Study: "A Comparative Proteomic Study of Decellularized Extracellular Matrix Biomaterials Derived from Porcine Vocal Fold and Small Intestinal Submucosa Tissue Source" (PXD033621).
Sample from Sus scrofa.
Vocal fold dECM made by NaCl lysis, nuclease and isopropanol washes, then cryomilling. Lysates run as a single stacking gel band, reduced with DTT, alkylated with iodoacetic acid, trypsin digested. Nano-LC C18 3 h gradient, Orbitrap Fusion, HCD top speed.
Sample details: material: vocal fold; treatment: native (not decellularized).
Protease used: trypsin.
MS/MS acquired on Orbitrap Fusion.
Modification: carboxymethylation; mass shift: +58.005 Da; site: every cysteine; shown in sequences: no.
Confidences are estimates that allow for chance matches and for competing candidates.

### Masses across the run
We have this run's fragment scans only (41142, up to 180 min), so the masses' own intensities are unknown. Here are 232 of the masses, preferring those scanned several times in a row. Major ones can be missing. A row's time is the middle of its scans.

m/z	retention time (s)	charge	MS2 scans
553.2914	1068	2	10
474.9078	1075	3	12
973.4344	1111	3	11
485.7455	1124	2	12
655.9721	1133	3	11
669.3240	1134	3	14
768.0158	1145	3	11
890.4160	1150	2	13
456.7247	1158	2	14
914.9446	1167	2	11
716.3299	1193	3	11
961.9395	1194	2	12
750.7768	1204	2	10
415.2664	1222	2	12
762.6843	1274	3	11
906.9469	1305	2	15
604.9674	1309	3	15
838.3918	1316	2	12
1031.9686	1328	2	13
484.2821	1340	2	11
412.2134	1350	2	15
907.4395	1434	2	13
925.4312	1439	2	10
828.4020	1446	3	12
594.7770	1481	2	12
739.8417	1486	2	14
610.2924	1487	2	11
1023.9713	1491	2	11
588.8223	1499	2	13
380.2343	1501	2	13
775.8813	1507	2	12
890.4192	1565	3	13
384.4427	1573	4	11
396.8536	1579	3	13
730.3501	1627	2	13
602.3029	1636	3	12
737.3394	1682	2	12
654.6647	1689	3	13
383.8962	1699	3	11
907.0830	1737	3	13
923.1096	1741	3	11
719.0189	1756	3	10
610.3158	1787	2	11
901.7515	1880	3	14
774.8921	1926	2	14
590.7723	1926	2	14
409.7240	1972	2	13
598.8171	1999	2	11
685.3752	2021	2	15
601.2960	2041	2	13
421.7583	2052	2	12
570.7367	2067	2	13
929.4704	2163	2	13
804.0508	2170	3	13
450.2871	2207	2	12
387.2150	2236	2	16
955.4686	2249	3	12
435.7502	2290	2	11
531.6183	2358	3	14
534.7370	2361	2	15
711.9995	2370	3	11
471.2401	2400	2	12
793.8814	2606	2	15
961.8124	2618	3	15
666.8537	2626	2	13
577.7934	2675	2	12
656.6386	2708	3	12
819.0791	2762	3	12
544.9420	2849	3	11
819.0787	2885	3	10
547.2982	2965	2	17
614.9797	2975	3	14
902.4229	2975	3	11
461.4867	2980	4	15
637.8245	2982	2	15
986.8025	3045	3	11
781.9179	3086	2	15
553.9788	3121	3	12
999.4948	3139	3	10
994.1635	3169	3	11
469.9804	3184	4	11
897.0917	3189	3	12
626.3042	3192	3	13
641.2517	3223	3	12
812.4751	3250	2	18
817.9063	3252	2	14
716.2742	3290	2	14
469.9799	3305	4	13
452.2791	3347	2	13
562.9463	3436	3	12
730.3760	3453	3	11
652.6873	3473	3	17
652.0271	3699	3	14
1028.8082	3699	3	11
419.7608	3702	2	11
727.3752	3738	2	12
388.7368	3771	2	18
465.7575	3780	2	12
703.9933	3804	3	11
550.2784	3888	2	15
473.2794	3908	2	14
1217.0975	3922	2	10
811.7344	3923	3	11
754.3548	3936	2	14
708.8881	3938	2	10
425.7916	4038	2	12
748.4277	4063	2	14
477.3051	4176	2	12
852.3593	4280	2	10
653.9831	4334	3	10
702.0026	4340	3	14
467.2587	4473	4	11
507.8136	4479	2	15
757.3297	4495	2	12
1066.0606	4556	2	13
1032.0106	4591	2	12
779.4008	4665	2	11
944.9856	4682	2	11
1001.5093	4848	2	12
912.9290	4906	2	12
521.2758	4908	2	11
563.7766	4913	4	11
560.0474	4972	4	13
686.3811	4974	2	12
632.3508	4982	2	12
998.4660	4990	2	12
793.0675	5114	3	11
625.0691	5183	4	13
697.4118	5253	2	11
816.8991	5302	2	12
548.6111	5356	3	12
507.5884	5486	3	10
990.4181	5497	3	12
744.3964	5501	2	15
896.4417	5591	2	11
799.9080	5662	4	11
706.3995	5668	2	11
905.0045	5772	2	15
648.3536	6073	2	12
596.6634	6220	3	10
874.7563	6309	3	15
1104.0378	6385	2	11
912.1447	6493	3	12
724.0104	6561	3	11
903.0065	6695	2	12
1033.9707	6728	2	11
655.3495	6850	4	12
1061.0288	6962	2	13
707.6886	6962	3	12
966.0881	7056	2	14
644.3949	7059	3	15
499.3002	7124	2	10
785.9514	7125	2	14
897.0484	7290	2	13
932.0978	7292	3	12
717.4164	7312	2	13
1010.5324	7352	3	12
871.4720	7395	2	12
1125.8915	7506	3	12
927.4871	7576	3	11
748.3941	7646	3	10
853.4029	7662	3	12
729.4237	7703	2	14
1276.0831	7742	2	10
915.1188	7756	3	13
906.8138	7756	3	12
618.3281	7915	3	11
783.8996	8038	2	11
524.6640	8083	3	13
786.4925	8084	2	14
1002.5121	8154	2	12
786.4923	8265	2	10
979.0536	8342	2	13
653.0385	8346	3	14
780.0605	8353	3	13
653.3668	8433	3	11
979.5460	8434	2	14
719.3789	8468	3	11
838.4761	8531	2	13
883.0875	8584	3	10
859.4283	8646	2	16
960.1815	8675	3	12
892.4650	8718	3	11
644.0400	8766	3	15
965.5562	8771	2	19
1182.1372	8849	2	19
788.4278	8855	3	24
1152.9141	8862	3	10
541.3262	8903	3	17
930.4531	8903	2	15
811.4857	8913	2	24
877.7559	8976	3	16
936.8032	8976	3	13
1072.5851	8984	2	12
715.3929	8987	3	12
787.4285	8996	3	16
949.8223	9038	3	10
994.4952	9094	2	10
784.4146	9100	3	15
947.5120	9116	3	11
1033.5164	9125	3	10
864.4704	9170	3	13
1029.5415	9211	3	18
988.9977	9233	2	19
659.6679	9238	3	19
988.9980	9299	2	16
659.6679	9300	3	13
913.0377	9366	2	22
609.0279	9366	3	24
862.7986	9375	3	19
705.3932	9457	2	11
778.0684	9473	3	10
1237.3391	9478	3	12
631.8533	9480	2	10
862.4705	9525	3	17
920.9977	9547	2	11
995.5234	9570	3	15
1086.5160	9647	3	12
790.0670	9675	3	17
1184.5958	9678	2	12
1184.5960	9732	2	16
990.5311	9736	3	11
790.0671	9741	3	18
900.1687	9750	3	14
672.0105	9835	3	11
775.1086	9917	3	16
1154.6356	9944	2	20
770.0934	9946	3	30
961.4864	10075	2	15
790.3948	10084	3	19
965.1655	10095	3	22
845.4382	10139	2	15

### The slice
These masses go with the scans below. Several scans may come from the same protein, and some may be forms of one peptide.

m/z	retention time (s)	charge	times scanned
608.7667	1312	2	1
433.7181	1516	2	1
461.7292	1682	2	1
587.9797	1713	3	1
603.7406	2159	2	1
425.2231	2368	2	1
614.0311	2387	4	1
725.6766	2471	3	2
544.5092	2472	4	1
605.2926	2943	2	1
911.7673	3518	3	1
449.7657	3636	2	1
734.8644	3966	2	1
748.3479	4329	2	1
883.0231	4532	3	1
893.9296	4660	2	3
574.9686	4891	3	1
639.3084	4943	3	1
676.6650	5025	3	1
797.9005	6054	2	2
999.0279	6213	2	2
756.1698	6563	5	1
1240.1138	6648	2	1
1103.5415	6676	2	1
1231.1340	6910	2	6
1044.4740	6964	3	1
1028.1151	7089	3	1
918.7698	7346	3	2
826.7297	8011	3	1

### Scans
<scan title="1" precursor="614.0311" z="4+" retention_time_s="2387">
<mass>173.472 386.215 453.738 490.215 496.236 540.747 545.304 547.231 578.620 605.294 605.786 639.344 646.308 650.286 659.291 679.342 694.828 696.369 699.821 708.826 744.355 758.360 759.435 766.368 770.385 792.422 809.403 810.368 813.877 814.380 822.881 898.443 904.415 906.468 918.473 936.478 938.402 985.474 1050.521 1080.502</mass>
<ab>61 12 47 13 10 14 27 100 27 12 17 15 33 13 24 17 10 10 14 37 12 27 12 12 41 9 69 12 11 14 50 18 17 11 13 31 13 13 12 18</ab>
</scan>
Fragment matches: [(386.215, "y3"), (547.231, "y4"), (938.402, "y7"), (659.291, "b11^2"), (708.826, "b12^2"), (758.360, "b13^2"), (822.881, "b14^2"), (904.415, "b15^2"), (650.286, "b11-H2O^2"), (699.821, "b12-H2O^2"), (813.877, "b14-H2O^2"), (814.380, "b14-H2O^2 iso1")]
ID: ETQKGEYQHSEVVEYVCNPR
Confidence in the match: 0.90
Source protein: Complement factor H isoform a (A0A480TLF3)

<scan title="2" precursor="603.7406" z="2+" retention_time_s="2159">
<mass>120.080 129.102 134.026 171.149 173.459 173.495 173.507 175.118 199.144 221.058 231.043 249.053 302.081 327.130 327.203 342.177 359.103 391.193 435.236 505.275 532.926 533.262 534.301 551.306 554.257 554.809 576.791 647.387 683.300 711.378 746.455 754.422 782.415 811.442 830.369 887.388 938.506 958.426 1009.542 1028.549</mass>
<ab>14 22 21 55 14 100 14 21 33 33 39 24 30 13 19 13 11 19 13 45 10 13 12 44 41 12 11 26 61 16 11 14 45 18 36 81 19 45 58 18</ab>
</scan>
Fragment matches: [(175.118, "y1"), (391.193, "y3"), (554.257, "y4"), (683.300, "y5"), (830.369, "y6"), (887.388, "y7"), (958.426, "y8"), (249.053, "b2"), (231.043, "b2-H2O"), (302.081, "b3-H2O"), (359.103, "b4-H2O"), (134.026, "a1"), (221.058, "a2"), (120.080, "imm F")]
ID: CSAGFEYSER
Confidence in the match: 0.99
Source protein: Complement factor H isoform a (A0A480TLF3)

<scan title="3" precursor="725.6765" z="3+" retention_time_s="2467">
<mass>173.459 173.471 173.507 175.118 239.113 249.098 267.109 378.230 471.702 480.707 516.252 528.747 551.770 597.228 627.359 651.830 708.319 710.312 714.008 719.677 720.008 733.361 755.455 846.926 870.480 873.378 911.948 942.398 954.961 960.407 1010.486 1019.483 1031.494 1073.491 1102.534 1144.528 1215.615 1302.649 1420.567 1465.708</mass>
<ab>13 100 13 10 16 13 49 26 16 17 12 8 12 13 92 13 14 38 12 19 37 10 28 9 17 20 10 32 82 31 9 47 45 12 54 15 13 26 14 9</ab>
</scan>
Fragment matches: [(175.118, "y1"), (627.359, "y5"), (755.455, "y6"), (378.230, "y6^2"), (870.480, "y7"), (1031.494, "y8"), (516.252, "y8^2"), (1102.534, "y9"), (551.770, "y9^2"), (1215.615, "y10"), (1302.649, "y11"), (651.830, "y11^2"), (1465.708, "y12"), (733.361, "y12^2"), (846.926, "y14^2"), (954.961, "y16^2"), (1019.483, "y17^2"), (267.109, "b2"), (597.228, "b5"), (710.312, "b6"), (873.378, "b7"), (960.407, "b8"), (480.707, "b8^2"), (1073.491, "b9"), (1144.528, "b10"), (1420.567, "b12"), (1010.486, "y17-H2O^2"), (249.098, "b2-H2O"), (942.398, "b8-H2O"), (471.702, "b8-H2O^2"), (239.113, "a2"), (719.677, "precursor-H2O^3"), (720.008, "precursor-NH3^3")]
ID: HESENLYSIACDKPQQVR
Confidence in the match: 0.99
Source protein: Collagen alpha-2(VI) chain (A0A480W6C8)

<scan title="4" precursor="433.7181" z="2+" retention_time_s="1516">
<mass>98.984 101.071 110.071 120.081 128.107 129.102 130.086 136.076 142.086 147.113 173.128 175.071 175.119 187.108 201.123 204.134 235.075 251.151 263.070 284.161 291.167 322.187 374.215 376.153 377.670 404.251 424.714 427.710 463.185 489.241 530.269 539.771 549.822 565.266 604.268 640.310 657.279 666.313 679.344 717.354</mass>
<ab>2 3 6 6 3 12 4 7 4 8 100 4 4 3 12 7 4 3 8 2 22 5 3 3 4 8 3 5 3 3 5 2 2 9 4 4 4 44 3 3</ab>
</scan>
Fragment matches: [(147.113, "y1"), (204.134, "y2"), (291.167, "y3"), (404.251, "y4"), (565.266, "y5"), (666.313, "y6"), (201.123, "b2"), (463.185, "b4"), (129.102, "y1-H2O"), (130.086, "y1-NH3"), (187.108, "y2-NH3"), (284.161, "b3-H2O"), (173.128, "a2"), (424.714, "precursor-H2O^2"), (235.075, "int(TC-CO)"), (263.070, "int(TC)"), (376.153, "int(ITC)"), (489.241, "int(ITCI)")]
ID: SITCISGK
Confidence in the match: 0.99
Source protein: Complement factor H isoform a (A0A480TLF3)

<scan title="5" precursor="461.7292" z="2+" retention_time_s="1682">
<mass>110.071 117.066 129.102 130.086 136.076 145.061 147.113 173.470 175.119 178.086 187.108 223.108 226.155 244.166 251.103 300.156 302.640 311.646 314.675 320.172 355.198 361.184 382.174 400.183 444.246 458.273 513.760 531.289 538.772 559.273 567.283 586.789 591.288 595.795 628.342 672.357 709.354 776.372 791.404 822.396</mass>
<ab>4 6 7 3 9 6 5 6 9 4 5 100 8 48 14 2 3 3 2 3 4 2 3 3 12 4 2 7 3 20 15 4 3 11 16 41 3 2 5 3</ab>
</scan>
Fragment matches: [(147.113, "y1"), (244.166, "y2"), (444.246, "y4"), (559.273, "y5"), (672.357, "y6"), (251.103, "b2"), (129.102, "y1-H2O"), (130.086, "y1-NH3"), (226.155, "y2-H2O"), (355.198, "y3-H2O"), (223.108, "a2"), (300.156, "int(LDA)"), (136.076, "imm Y")]
ID: SYLDAEPK
Confidence in the match: 0.99
Source protein: Complement factor H isoform a (A0A480TLF3)

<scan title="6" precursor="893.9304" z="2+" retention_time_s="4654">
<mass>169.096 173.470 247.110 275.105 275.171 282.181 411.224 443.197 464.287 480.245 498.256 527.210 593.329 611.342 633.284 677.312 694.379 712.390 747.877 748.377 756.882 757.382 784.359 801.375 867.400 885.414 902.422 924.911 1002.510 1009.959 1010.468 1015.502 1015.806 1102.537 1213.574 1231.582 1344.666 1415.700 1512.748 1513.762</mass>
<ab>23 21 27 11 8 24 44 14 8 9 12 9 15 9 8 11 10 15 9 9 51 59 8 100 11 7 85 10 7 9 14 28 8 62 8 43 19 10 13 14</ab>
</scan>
Fragment matches: [(275.171, "y2"), (633.284, "y5"), (801.375, "y7"), (902.422, "y8"), (1015.502, "y9"), (1102.537, "y10"), (1231.582, "y11"), (1344.666, "y12"), (1415.700, "y13"), (1512.748, "y14"), (756.882, "y14^2"), (275.105, "b2"), (443.197, "b4"), (1213.574, "y11-H2O"), (747.877, "y14-H2O^2"), (247.110, "a2"), (885.414, "precursor-NH3^2"), (169.096, "int(PA)"), (282.181, "int(IPA)"), (411.224, "int(PALE)"), (498.256, "int(PALES)"), (527.210, "int(PANED)"), (611.342, "int(PALESI)"), (748.377, "y14-H2O^2 iso1"), (757.382, "y14^2 iso1"), (1513.762, "y14 iso1")]
ID: CIPALESITPANEDQK
Confidence in the match: 0.99
Source protein: 60 kDa heat shock protein, mitochondrial (F1SMZ7)

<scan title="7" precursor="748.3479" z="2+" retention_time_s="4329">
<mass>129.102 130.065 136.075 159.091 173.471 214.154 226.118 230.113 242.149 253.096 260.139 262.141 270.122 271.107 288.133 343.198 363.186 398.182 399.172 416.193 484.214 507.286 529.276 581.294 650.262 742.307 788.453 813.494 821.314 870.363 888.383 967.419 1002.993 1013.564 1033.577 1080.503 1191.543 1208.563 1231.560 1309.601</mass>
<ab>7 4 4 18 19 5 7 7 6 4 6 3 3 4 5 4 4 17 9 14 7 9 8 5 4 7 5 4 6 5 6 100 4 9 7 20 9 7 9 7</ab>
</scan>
Fragment matches: [(262.141, "y2"), (363.186, "y3"), (581.294, "y5"), (742.307, "y6"), (870.363, "y7"), (967.419, "y8"), (484.214, "y8^2"), (1080.503, "y9"), (1208.563, "y10"), (1309.601, "y11"), (288.133, "b2"), (416.193, "b3"), (529.276, "b4"), (129.102, "y1-H2O"), (1191.543, "y10-NH3"), (270.122, "b2-H2O"), (398.182, "b3-H2O"), (399.172, "b3-NH3"), (260.139, "a2"), (214.154, "int(QL-CO)"), (226.118, "int(PQ)"), (230.113, "int(TQ)"), (242.149, "int(QL)"), (343.198, "int(TQL)"), (159.091, "imm W")]
ID: WTQLPQCFATDK
Confidence in the match: 0.99
Source protein: Complement factor H isoform a (A0A480TLF3)

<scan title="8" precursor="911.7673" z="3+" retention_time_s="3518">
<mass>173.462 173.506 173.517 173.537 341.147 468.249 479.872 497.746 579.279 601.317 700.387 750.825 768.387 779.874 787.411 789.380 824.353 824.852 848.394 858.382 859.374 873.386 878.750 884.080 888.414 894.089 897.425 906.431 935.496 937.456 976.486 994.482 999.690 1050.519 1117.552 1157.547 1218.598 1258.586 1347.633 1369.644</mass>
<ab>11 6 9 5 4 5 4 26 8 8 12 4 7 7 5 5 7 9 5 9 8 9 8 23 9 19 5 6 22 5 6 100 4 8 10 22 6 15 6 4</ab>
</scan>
Fragment matches: [(768.387, "y7"), (897.425, "y8"), (994.482, "y9"), (497.746, "y9^2"), (1157.547, "y10"), (579.279, "y10^2"), (1258.586, "y11"), (601.317, "b5"), (700.387, "b6"), (787.411, "b7"), (1117.552, "b10"), (1218.598, "b11"), (1347.633, "b12"), (779.874, "b14-H2O^2")]
ID: KETEIVSGSWTEQTYPEGTQATYK
Confidence in the match: 0.90
Source protein: Complement factor H isoform a (A0A480TLF3)

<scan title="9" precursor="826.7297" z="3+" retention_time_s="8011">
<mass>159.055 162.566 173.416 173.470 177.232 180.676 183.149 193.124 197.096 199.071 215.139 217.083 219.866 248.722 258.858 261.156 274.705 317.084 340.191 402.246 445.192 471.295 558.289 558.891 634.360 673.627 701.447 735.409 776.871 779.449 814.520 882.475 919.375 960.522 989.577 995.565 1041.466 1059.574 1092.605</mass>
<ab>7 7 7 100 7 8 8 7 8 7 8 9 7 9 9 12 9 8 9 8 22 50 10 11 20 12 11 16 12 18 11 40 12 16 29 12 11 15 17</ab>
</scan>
Fragment matches: [(261.156, "y2"), (471.295, "y4"), (634.360, "y5"), (735.409, "y6"), (882.475, "y7"), (995.565, "y8"), (445.192, "b4"), (558.289, "b5")]
ID: SDIEIEN[Deamidated]GFFSENIFTYPLNK
Confidence in the match: 0.80
Also possible: SDIEIENGFFSEN[Deamidated]IFTYPLNK (0.10)
Source protein: Complement factor H isoform a (A0A480TLF3)

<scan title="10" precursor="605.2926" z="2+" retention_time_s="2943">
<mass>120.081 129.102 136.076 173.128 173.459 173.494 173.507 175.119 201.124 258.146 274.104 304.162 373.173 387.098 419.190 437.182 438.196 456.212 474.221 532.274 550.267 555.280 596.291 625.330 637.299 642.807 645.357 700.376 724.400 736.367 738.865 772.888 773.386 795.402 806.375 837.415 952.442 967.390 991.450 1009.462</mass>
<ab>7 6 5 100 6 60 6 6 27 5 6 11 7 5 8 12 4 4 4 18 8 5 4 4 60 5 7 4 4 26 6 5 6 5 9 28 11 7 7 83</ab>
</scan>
Fragment matches: [(175.119, "y1"), (437.182, "y3"), (550.267, "y4"), (637.299, "y5"), (736.367, "y6"), (837.415, "y7"), (952.442, "y8"), (1009.462, "y9"), (201.124, "b2"), (258.146, "b3"), (373.173, "b4"), (474.221, "b5"), (991.450, "y9-H2O"), (456.212, "b5-H2O"), (555.280, "b6-H2O"), (173.128, "a2"), (596.291, "precursor-H2O^2"), (274.104, "int(GDT)")]
ID: SLGDTVSITCR
Confidence in the match: 0.99
Source protein: Ig-like domain-containing protein (A0A287AA42)

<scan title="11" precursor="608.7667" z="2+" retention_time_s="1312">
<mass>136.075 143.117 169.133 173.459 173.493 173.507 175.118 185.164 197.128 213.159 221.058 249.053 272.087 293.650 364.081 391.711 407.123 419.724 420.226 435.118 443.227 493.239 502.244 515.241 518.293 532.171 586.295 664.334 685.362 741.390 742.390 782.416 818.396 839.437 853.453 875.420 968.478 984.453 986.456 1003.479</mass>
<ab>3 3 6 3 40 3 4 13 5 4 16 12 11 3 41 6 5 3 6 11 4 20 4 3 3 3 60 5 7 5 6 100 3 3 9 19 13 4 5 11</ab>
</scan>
Fragment matches: [(175.118, "y1"), (586.295, "y5"), (293.650, "y5^2"), (685.362, "y6"), (782.416, "y7"), (391.711, "y7^2"), (853.453, "y8"), (968.478, "y9"), (249.053, "b2"), (364.081, "b3"), (435.118, "b4"), (532.171, "b5"), (221.058, "a2"), (407.123, "a4"), (169.133, "int(PV-CO)"), (197.128, "int(PV)")]
ID: SCDAPVPENAR
Confidence in the match: 0.99
Source protein: Complement factor H isoform a (A0A480TLF3)

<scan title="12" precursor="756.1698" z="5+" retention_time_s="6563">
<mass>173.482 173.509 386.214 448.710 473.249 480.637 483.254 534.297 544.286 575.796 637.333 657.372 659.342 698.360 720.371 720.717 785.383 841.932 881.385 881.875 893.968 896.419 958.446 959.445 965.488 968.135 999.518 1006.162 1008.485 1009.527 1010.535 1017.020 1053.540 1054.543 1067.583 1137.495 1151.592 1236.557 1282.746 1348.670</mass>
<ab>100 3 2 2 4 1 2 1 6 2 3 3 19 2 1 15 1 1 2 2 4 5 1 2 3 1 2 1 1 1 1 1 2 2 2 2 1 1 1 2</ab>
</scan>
Fragment matches: nothing assigned
ID: unidentified

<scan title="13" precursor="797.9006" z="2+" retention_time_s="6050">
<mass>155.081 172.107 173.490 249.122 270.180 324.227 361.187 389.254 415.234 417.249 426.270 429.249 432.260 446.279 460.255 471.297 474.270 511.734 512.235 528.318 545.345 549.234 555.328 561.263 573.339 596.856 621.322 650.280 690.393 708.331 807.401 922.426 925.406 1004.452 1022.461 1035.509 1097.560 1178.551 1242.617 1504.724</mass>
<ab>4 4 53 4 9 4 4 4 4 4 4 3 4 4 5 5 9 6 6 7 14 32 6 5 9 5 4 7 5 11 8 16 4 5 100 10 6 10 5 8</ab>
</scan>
Fragment matches: [(549.234, "y5"), (650.280, "y6"), (925.406, "y9"), (1022.461, "y10"), (511.734, "y10^2"), (561.263, "y11^2"), (1178.551, "y12"), (270.180, "b3"), (417.249, "b4"), (474.270, "b5"), (573.339, "b6"), (1004.452, "y10-H2O"), (555.328, "b6-H2O"), (389.254, "a4"), (446.279, "a5"), (545.345, "a6"), (155.081, "int(PG)"), (249.122, "int(FT)"), (512.235, "y10^2 iso1")]
ID: GVLFGVPGAFTPGCSK
Confidence in the match: 0.90
Source protein: Peroxiredoxin-5 (PRDX5, A0A8D0VPF4)

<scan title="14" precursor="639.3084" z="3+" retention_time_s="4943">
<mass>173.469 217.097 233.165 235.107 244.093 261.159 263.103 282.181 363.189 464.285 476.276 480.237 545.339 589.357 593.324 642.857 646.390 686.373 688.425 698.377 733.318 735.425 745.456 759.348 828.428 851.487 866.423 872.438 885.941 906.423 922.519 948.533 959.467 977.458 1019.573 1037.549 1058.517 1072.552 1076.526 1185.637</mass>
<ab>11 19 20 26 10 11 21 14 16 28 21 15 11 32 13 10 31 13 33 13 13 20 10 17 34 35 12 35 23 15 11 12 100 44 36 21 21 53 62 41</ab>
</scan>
Fragment matches: [(363.189, "y3"), (476.276, "y4"), (589.357, "y5"), (688.425, "y6"), (851.487, "y7"), (922.519, "y8"), (1037.549, "y9")]
ID: GQKCEFQDAYVLLSEK
Confidence in the match: 0.90
Source protein: 60 kDa heat shock protein, mitochondrial (F1SMZ7)

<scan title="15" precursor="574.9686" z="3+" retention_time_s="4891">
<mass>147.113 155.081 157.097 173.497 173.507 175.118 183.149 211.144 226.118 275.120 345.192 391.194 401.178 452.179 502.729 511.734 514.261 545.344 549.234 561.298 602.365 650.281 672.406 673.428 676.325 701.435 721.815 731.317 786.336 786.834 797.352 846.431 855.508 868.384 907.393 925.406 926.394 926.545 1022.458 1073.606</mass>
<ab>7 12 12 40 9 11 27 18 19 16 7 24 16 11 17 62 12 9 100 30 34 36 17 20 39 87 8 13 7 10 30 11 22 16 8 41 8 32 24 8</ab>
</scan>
Compared with scan 13, the neutral mass is about 128.10 Da heavier. Shared peaks include that scan's y5, y6, y9, y10 and y10^2. Moved by the same mass: scan 13's b4 to 545.344 (b5 here), b5 to 602.365 (b6 here), b6 to 701.435 (b7 here).
Fragment matches: [(147.113, "y1"), (452.179, "y4"), (549.234, "y5"), (275.120, "y5^2"), (650.281, "y6"), (797.352, "y7"), (868.384, "y8"), (925.406, "y9"), (1022.458, "y10"), (511.734, "y10^2"), (545.344, "b5"), (602.365, "b6"), (701.435, "b7"), (855.508, "b9"), (926.545, "b10"), (1073.606, "b11"), (907.393, "y9-H2O"), (502.729, "y10-H2O^2"), (155.081, "int(PG)"), (157.097, "int(GV)"), (226.118, "int(PGA)")]
ID: KGVLFGVPGAFTPGCSK
Confidence in the match: 0.99
Source protein: Peroxiredoxin-5 (PRDX5, A0A8D0VPF4)

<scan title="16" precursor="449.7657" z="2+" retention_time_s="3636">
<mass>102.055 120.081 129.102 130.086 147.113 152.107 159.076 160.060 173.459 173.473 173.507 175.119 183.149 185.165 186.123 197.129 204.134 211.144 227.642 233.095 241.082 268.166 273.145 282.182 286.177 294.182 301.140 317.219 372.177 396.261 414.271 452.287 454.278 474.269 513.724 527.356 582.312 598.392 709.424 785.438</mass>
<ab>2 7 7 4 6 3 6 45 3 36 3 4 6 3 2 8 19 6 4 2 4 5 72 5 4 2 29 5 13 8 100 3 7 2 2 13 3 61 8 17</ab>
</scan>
Fragment matches: [(147.113, "y1"), (204.134, "y2"), (317.219, "y3"), (785.438, "y7"), (211.144, "b2"), (582.312, "b5"), (129.102, "y1-H2O"), (130.086, "y1-NH3"), (186.123, "y2-H2O"), (183.149, "a2"), (102.055, "imm E")]
ID: IPEEILGK
Confidence in the match: 0.80
Source protein: Dual specificity mitogen-activated protein kinase kinase 4 (A0A8D1TB15), if the peptide is right

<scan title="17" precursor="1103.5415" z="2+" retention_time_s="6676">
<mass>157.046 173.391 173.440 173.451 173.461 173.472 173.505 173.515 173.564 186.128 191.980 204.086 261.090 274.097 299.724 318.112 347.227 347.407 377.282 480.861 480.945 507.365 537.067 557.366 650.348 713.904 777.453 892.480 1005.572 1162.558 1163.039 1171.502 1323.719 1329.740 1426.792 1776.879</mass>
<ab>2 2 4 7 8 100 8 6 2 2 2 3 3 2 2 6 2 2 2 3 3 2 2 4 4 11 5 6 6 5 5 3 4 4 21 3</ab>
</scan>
Fragment matches: [(347.227, "y3"), (557.366, "y5"), (777.453, "y7"), (892.480, "y8"), (1005.572, "y9"), (1329.740, "y12"), (1426.792, "y13"), (713.904, "y13^2"), (261.090, "b2"), (318.112, "b3"), (650.348, "int(PPNILN[Deamidated])")]
ID: CVGISCTPPNILN[Deamidated]GYPIISK
Confidence in the match: 0.90
Source protein: Complement factor H isoform a (A0A480TLF3)

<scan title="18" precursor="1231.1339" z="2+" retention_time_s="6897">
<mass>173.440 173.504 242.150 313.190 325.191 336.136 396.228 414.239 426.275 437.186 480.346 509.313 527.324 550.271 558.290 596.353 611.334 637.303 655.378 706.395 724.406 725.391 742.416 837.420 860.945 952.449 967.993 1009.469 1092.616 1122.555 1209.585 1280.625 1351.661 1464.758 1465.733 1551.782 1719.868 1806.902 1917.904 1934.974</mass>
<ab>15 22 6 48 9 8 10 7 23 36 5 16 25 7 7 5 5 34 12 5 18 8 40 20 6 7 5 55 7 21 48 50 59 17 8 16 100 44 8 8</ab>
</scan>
Compared with scan 10, the neutral mass is about 1251.68 Da heavier. The peaks in common include scan 10's y3, y4, y5, y7, y8 and y9.
Fragment matches: [(336.136, "y2"), (437.186, "y3"), (550.271, "y4"), (637.303, "y5"), (837.420, "y7"), (952.449, "y8"), (1009.469, "y9"), (1122.555, "y10"), (1209.585, "y11"), (1280.625, "y12"), (1351.661, "y13"), (1464.758, "y14"), (1551.782, "y15"), (1719.868, "y17"), (1806.902, "y18"), (1934.974, "y19"), (967.993, "y19^2"), (313.190, "b3"), (426.275, "b4"), (527.324, "b5"), (655.378, "b6"), (742.416, "b7"), (509.313, "b5-H2O"), (724.406, "b7-H2O"), (725.391, "b7-NH3"), (1092.616, "b11-H2O"), (242.150, "int(IQ)")]
ID: AIQLTQSPASLAASLGDTVSITCR
Confidence in the match: 0.99
Source protein: Ig-like domain-containing protein (A0A287AA42)

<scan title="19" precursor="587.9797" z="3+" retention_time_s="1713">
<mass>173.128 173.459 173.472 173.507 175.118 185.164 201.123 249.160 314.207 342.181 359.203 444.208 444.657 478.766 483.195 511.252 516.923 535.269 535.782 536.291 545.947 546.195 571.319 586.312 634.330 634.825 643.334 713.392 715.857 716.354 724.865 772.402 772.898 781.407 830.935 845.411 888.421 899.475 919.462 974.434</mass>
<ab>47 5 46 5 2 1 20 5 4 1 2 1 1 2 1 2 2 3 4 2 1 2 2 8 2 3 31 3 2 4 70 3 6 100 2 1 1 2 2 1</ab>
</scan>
Fragment matches: [(175.118, "y1"), (359.203, "y3"), (713.392, "y7"), (478.766, "y9^2"), (586.312, "y11^2"), (643.334, "y12^2"), (724.865, "y13^2"), (781.407, "y14^2"), (830.935, "y15^2"), (201.123, "b2"), (314.207, "b3"), (342.181, "y3-NH3"), (634.330, "y12-H2O^2"), (634.825, "y12-NH3^2"), (715.857, "y13-H2O^2"), (716.354, "y13-NH3^2"), (772.402, "y14-H2O^2"), (772.898, "y14-NH3^2"), (173.128, "a2")]
ID: TVIYNTNSRPTGVPSR
Confidence in the match: 0.99
Source protein: Ig-like domain-containing protein (A0A8D1ZJN8)

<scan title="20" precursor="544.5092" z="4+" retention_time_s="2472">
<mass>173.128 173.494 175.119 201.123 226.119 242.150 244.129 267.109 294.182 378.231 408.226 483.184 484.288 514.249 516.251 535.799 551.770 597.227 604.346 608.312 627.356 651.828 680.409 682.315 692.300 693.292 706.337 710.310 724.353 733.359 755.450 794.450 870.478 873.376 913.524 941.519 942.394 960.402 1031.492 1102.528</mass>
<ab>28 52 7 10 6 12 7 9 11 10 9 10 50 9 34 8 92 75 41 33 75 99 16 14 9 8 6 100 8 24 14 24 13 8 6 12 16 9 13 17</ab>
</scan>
Same neutral mass as scan 3, in a different charge state and at about the same time. Recurring here: that scan's y6^2, y7, y8, y8^2, y9, y9^2, y11^2 and y12^2.
Fragment matches: [(175.119, "y1"), (627.356, "y5"), (755.450, "y6"), (378.231, "y6^2"), (870.478, "y7"), (1031.492, "y8"), (516.251, "y8^2"), (1102.528, "y9"), (551.770, "y9^2"), (608.312, "y10^2"), (651.828, "y11^2"), (733.359, "y12^2"), (267.109, "b2"), (483.184, "b4"), (597.227, "b5"), (710.310, "b6"), (873.376, "b7"), (960.402, "b8"), (724.353, "y12-H2O^2"), (692.300, "b6-H2O"), (942.394, "b8-H2O"), (682.315, "a6"), (173.128, "int(SI-CO)"), (201.123, "int(SI)"), (226.119, "int(PQ)"), (244.129, "int(DK)")]
ID: HESENLYSIACDKPQQVR
Confidence in the match: 0.99
Source protein: Collagen alpha-2(VI) chain (A0A480W6C8)
Likely co-fragmented peptide: LRVDPVNFK, charge 2, m/z 544.32; its peaks: y2 294.182, y3 408.226, b4 484.288, y5 604.346, b6 680.409, b7 794.450, b8 941.519

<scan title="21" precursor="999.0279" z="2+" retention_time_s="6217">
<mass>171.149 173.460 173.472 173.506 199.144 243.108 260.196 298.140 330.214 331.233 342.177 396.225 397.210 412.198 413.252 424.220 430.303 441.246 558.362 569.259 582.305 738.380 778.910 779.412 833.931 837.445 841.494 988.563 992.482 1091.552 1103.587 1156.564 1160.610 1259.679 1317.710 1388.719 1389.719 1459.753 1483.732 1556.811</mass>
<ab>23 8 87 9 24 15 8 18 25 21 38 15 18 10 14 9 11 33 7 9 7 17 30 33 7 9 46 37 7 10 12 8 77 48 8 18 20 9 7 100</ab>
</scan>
Fragment matches: [(260.196, "y2"), (331.233, "y3"), (430.303, "y4"), (558.362, "y5"), (841.494, "y7"), (988.563, "y8"), (1103.587, "y9"), (1160.610, "y10"), (1259.679, "y11"), (1388.719, "y12"), (1459.753, "y13"), (1556.811, "y14"), (778.910, "y14^2"), (199.144, "b2"), (441.246, "b5"), (738.380, "b8"), (837.445, "b9"), (1156.564, "b12"), (833.931, "y15-H2O^2"), (424.220, "b5-NH3"), (171.149, "a2"), (413.252, "a5"), (243.108, "int(GGQ)"), (298.140, "int(PAE)"), (342.177, "int(VGGQ)"), (397.210, "int(PAEV)"), (412.198, "int(PWQ)"), (569.259, "int(PAEVGD)"), (582.305, "int(PWQVA)"), (779.412, "y14^2 iso1"), (1389.719, "y12 iso1")]
ID: VVGGQPAEVGDFPWQVAIK
Confidence in the match: 0.99
Source protein: Complement factor I (A0A4X1UZG4)

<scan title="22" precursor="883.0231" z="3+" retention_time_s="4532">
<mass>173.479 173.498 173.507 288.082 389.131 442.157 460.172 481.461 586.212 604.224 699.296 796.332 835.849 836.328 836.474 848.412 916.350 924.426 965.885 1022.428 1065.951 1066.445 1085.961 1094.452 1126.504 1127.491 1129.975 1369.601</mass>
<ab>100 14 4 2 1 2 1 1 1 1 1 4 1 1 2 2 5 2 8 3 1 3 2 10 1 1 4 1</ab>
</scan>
Fragment matches: [(796.332, "y6"), (924.426, "y7"), (1126.504, "y9"), (1369.601, "y11"), (835.849, "y14^2"), (916.350, "y15^2"), (965.885, "y16^2"), (1022.428, "y17^2"), (1065.951, "y18^2"), (1094.452, "y19^2"), (1129.975, "y20^2"), (288.082, "b3"), (389.131, "b4"), (460.172, "b5"), (604.224, "b7"), (442.157, "b5-H2O"), (586.212, "b7-H2O"), (699.296, "b8-H2O")]
ID: N[Deamidated]GDTAGSIVCGEDGWSDKPACYER
Confidence in the match: 0.98
Source protein: Complement factor H isoform a (A0A480TLF3)

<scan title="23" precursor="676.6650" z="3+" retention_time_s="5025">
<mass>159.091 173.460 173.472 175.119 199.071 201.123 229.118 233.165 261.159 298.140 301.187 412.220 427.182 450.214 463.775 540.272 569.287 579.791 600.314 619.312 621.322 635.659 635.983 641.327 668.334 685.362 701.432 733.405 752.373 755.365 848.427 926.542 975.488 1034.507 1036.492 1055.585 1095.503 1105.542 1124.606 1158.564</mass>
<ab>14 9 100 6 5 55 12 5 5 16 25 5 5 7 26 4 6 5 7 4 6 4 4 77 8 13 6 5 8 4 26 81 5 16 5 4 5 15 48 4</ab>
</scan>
Fragment matches: [(301.187, "y3"), (685.362, "y6"), (848.427, "y7"), (1034.507, "y8"), (412.220, "y4-NH3"), (540.272, "y5-NH3"), (668.334, "y6-NH3"), (159.091, "imm W")]
ID: ASQSISSYLGWYQQQPGK
Confidence in the match: 0.60
Source protein: a variant or close relative of Ig-like domain-containing protein (A0A287AA42), if the peptide is right

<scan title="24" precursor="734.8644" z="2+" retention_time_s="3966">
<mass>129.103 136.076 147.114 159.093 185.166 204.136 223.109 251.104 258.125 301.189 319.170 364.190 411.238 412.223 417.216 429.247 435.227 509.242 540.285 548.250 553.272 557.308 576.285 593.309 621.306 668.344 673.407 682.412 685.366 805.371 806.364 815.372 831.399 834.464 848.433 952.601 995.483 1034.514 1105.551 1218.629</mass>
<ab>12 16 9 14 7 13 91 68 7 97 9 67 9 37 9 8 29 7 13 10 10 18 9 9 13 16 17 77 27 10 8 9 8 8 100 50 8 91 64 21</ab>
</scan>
Fragment matches: [(147.114, "y1"), (204.136, "y2"), (301.189, "y3"), (429.247, "y4"), (557.308, "y5"), (685.366, "y6"), (848.433, "y7"), (1034.514, "y8"), (1105.551, "y9"), (553.272, "y9^2"), (1218.629, "y10"), (251.104, "b2"), (364.190, "b3"), (435.227, "b4"), (621.306, "b5"), (129.103, "y1-H2O"), (411.238, "y4-H2O"), (412.223, "y4-NH3"), (540.285, "y5-NH3"), (668.344, "y6-NH3"), (831.399, "y7-NH3"), (509.242, "y8-NH3^2"), (417.216, "b4-H2O"), (223.109, "a2"), (593.309, "a5"), (258.125, "int(AW)"), (548.250, "int(YQQQ)"), (136.076, "imm Y"), (159.093, "imm W")]
ID: SYLAWYQQQPGK
Confidence in the match: 0.99
Source protein: Ig-like domain-containing protein (A0A287AA42)

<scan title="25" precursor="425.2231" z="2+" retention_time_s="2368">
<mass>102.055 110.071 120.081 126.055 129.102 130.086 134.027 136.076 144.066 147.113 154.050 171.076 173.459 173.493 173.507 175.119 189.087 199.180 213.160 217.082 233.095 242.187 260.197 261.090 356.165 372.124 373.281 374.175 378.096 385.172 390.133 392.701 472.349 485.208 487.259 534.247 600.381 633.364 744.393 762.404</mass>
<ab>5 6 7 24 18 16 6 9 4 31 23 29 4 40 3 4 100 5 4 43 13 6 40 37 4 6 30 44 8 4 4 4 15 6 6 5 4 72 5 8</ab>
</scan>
Fragment matches: [(147.113, "y1"), (260.197, "y2"), (373.281, "y3"), (472.349, "y4"), (633.364, "y5"), (762.404, "y6"), (217.082, "b2"), (378.096, "b3"), (129.102, "y1-H2O"), (130.086, "y1-NH3"), (242.187, "y2-H2O"), (744.393, "y6-H2O"), (189.087, "a2"), (213.160, "int(VL)"), (233.095, "int(CV-CO)"), (261.090, "int(CV)"), (372.124, "int(ECV-H2O)"), (374.175, "int(CVL)"), (390.133, "int(ECV)"), (487.259, "int(CVLL)"), (102.055, "imm E")]
ID: SECVLLK
Confidence in the match: 0.99
Source protein: Complement factor I (A0A4X1UZG4)

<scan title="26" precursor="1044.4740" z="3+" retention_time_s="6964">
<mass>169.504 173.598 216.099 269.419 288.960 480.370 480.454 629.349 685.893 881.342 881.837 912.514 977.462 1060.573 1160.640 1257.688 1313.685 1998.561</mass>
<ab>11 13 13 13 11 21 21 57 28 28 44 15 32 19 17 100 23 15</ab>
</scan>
Fragment matches: [(912.514, "y9"), (1160.640, "y11"), (1257.688, "y12"), (629.349, "y12^2"), (685.893, "y13^2"), (881.342, "b14^2"), (216.099, "int(NT)"), (881.837, "b14^2 iso1")]
ID: WSHPPECINTDCFDLPTFNDAVVIGPK
Confidence in the match: 0.60
Source protein: Complement factor H isoform a (A0A480TLF3), if the peptide is right

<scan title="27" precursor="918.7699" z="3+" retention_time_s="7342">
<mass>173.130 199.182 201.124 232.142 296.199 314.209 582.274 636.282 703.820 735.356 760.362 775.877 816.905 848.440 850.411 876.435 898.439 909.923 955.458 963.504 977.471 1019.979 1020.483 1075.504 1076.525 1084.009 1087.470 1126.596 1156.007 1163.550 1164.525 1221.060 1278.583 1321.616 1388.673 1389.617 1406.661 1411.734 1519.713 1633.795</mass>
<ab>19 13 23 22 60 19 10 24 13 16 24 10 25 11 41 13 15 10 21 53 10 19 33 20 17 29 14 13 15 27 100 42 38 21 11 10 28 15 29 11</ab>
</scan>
Fragment matches: [(232.142, "y2"), (636.282, "y5"), (735.356, "y6"), (848.440, "y7"), (977.471, "y8"), (1163.550, "y10"), (582.274, "y10^2"), (1278.583, "y11"), (703.820, "y12^2"), (1519.713, "y13"), (760.362, "y13^2"), (816.905, "y14^2"), (898.439, "y15^2"), (955.458, "y16^2"), (1019.979, "y17^2"), (1084.009, "y18^2"), (1164.525, "y19^2"), (1221.060, "y20^2"), (201.124, "b2"), (314.209, "b3"), (1389.617, "y12-NH3"), (1075.504, "y18-NH3^2"), (1156.007, "y19-NH3^2"), (296.199, "b3-H2O"), (173.130, "a2"), (1020.483, "y17^2 iso1")]
ID: ISILCQENYIIQDGEEIVCKDGR
Confidence in the match: 0.99
Source protein: Complement factor H isoform a (A0A480TLF3)

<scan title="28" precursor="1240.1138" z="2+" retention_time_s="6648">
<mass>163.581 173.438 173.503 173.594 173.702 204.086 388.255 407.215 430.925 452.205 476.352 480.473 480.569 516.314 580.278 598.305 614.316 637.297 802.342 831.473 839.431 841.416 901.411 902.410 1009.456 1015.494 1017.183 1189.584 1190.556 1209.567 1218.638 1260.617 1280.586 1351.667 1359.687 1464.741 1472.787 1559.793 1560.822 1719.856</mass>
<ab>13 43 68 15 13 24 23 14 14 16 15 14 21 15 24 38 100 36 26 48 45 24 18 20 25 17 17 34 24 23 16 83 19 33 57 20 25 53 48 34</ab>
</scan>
Fragment matches: [(637.297, "y5"), (1009.456, "y9"), (1209.567, "y11"), (1351.667, "y13"), (1464.741, "y14"), (1719.856, "y17"), (1015.494, "b10")]
ID: AIQMTQSPASLAASLGDTVSITCR
Confidence in the match: 0.90
Source protein: a variant or close relative of Ig-like domain-containing protein (A0A287AA42)

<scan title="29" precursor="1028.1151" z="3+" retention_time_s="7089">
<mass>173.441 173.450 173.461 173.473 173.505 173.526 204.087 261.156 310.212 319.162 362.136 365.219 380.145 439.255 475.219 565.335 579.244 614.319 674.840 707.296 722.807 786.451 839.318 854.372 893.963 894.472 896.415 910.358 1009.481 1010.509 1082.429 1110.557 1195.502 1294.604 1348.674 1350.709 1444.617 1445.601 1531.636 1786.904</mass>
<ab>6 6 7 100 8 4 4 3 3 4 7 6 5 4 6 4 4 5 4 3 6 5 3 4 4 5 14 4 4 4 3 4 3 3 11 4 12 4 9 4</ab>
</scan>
Fragment matches: [(319.162, "y3"), (579.244, "y5"), (707.296, "y6"), (854.372, "y7"), (1444.617, "y12"), (722.807, "y12^2"), (1531.636, "y13"), (614.319, "b7")]
ID: SEGLAGVVCYTENAVSPTNDYFQCVN[Deamidated]GK
Confidence in the match: 0.75
Source protein: Complement factor I (A0A4X1UZG4), if the peptide is right

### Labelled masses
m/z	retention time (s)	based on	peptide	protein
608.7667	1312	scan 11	SCDAPVPENAR	Complement factor H isoform a (A0A480TLF3)
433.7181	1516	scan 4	SITCISGK	Complement factor H isoform a (A0A480TLF3)
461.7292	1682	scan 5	SYLDAEPK	Complement factor H isoform a (A0A480TLF3)
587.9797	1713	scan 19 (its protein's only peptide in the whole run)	TVIYNTNSRPTGVPSR	Ig-like domain-containing protein (A0A8D1ZJN8) (rests on one peptide)
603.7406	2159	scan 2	CSAGFEYSER	Complement factor H isoform a (A0A480TLF3)
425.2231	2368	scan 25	SECVLLK	Complement factor I (A0A4X1UZG4)
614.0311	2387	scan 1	ETQKGEYQHSEVVEYVCNPR	Complement factor H isoform a (A0A480TLF3)
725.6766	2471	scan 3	HESENLYSIACDKPQQVR	Collagen alpha-2(VI) chain (A0A480W6C8)
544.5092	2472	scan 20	HESENLYSIACDKPQQVR	Collagen alpha-2(VI) chain (A0A480W6C8)
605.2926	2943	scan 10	SLGDTVSITCR	Ig-like domain-containing protein (A0A287AA42)
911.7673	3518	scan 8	KETEIVSGSWTEQTYPEGTQATYK	Complement factor H isoform a (A0A480TLF3)
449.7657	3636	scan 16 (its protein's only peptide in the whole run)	IPEEILGK (uncertain)	Dual specificity mitogen-activated protein kinase kinase 4 (A0A8D1TB15), if the peptide is right (rests on one peptide)
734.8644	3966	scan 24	SYLAWYQQQPGK	Ig-like domain-containing protein (A0A287AA42)
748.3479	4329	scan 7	WTQLPQCFATDK	Complement factor H isoform a (A0A480TLF3)
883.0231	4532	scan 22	N[Deamidated]GDTAGSIVCGEDGWSDKPACYER	Complement factor H isoform a (A0A480TLF3)
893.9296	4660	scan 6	CIPALESITPANEDQK	60 kDa heat shock protein, mitochondrial (F1SMZ7)
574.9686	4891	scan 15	KGVLFGVPGAFTPGCSK	PRDX5
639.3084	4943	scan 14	GQKCEFQDAYVLLSEK	60 kDa heat shock protein, mitochondrial (F1SMZ7)
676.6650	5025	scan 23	ASQSISSYLGWYQQQPGK (uncertain)	a variant or close relative of Ig-like domain-containing protein (A0A287AA42), if the peptide is right
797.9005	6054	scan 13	GVLFGVPGAFTPGCSK	PRDX5
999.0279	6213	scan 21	VVGGQPAEVGDFPWQVAIK	Complement factor I (A0A4X1UZG4)
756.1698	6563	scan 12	unknown	-
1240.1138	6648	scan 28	AIQMTQSPASLAASLGDTVSITCR	a variant or close relative of Ig-like domain-containing protein (A0A287AA42)
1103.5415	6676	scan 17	CVGISCTPPNILN[Deamidated]GYPIISK	Complement factor H isoform a (A0A480TLF3)
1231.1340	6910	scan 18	AIQLTQSPASLAASLGDTVSITCR	Ig-like domain-containing protein (A0A287AA42)
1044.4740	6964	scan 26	WSHPPECINTDCFDLPTFNDAVVIGPK (uncertain)	Complement factor H isoform a (A0A480TLF3), if the peptide is right
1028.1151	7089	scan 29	SEGLAGVVCYTENAVSPTNDYFQCVN[Deamidated]GK (uncertain)	Complement factor I (A0A4X1UZG4), if the peptide is right
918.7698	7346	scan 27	ISILCQENYIIQDGEEIVCKDGR	Complement factor H isoform a (A0A480TLF3)
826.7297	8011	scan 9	SDIEIEN[Deamidated]GFFSENIFTYPLNK (uncertain)	Complement factor H isoform a (A0A480TLF3)

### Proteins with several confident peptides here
- Scans 1, 2, 4, 5, 7, 8, 9, 11, 17, 22 and 27: 11 peptides of Complement factor H isoform a (A0A480TLF3). These scans cover residues 35-58, 212-231, 244-253, 456-476, 513-523, 549-572, 581-588, 649-668, 736-755 and 841-863 of its 1241 residues. Scan 26 may belong here too.
- Scans 6 and 14: 2 peptides of 60 kDa heat shock protein, mitochondrial (F1SMZ7). These scans cover residues 234-249 and 447-462 of its 573 residues.
- Scans 10, 18, 24 and 28: 4 peptides of Ig-like domain-containing protein (A0A287AA42) or of its close relatives. Scan 23 may belong here too.
- Scans 13 and 15: 2 peptides of Peroxiredoxin-5 (PRDX5, A0A8D0VPF4). These scans cover residues 42-58 of its 170 residues.
- Scans 21 and 25: 2 peptides of Complement factor I (A0A4X1UZG4). These scans cover residues 420-438 and 521-527 of its 662 residues. Scan 29 may belong here too.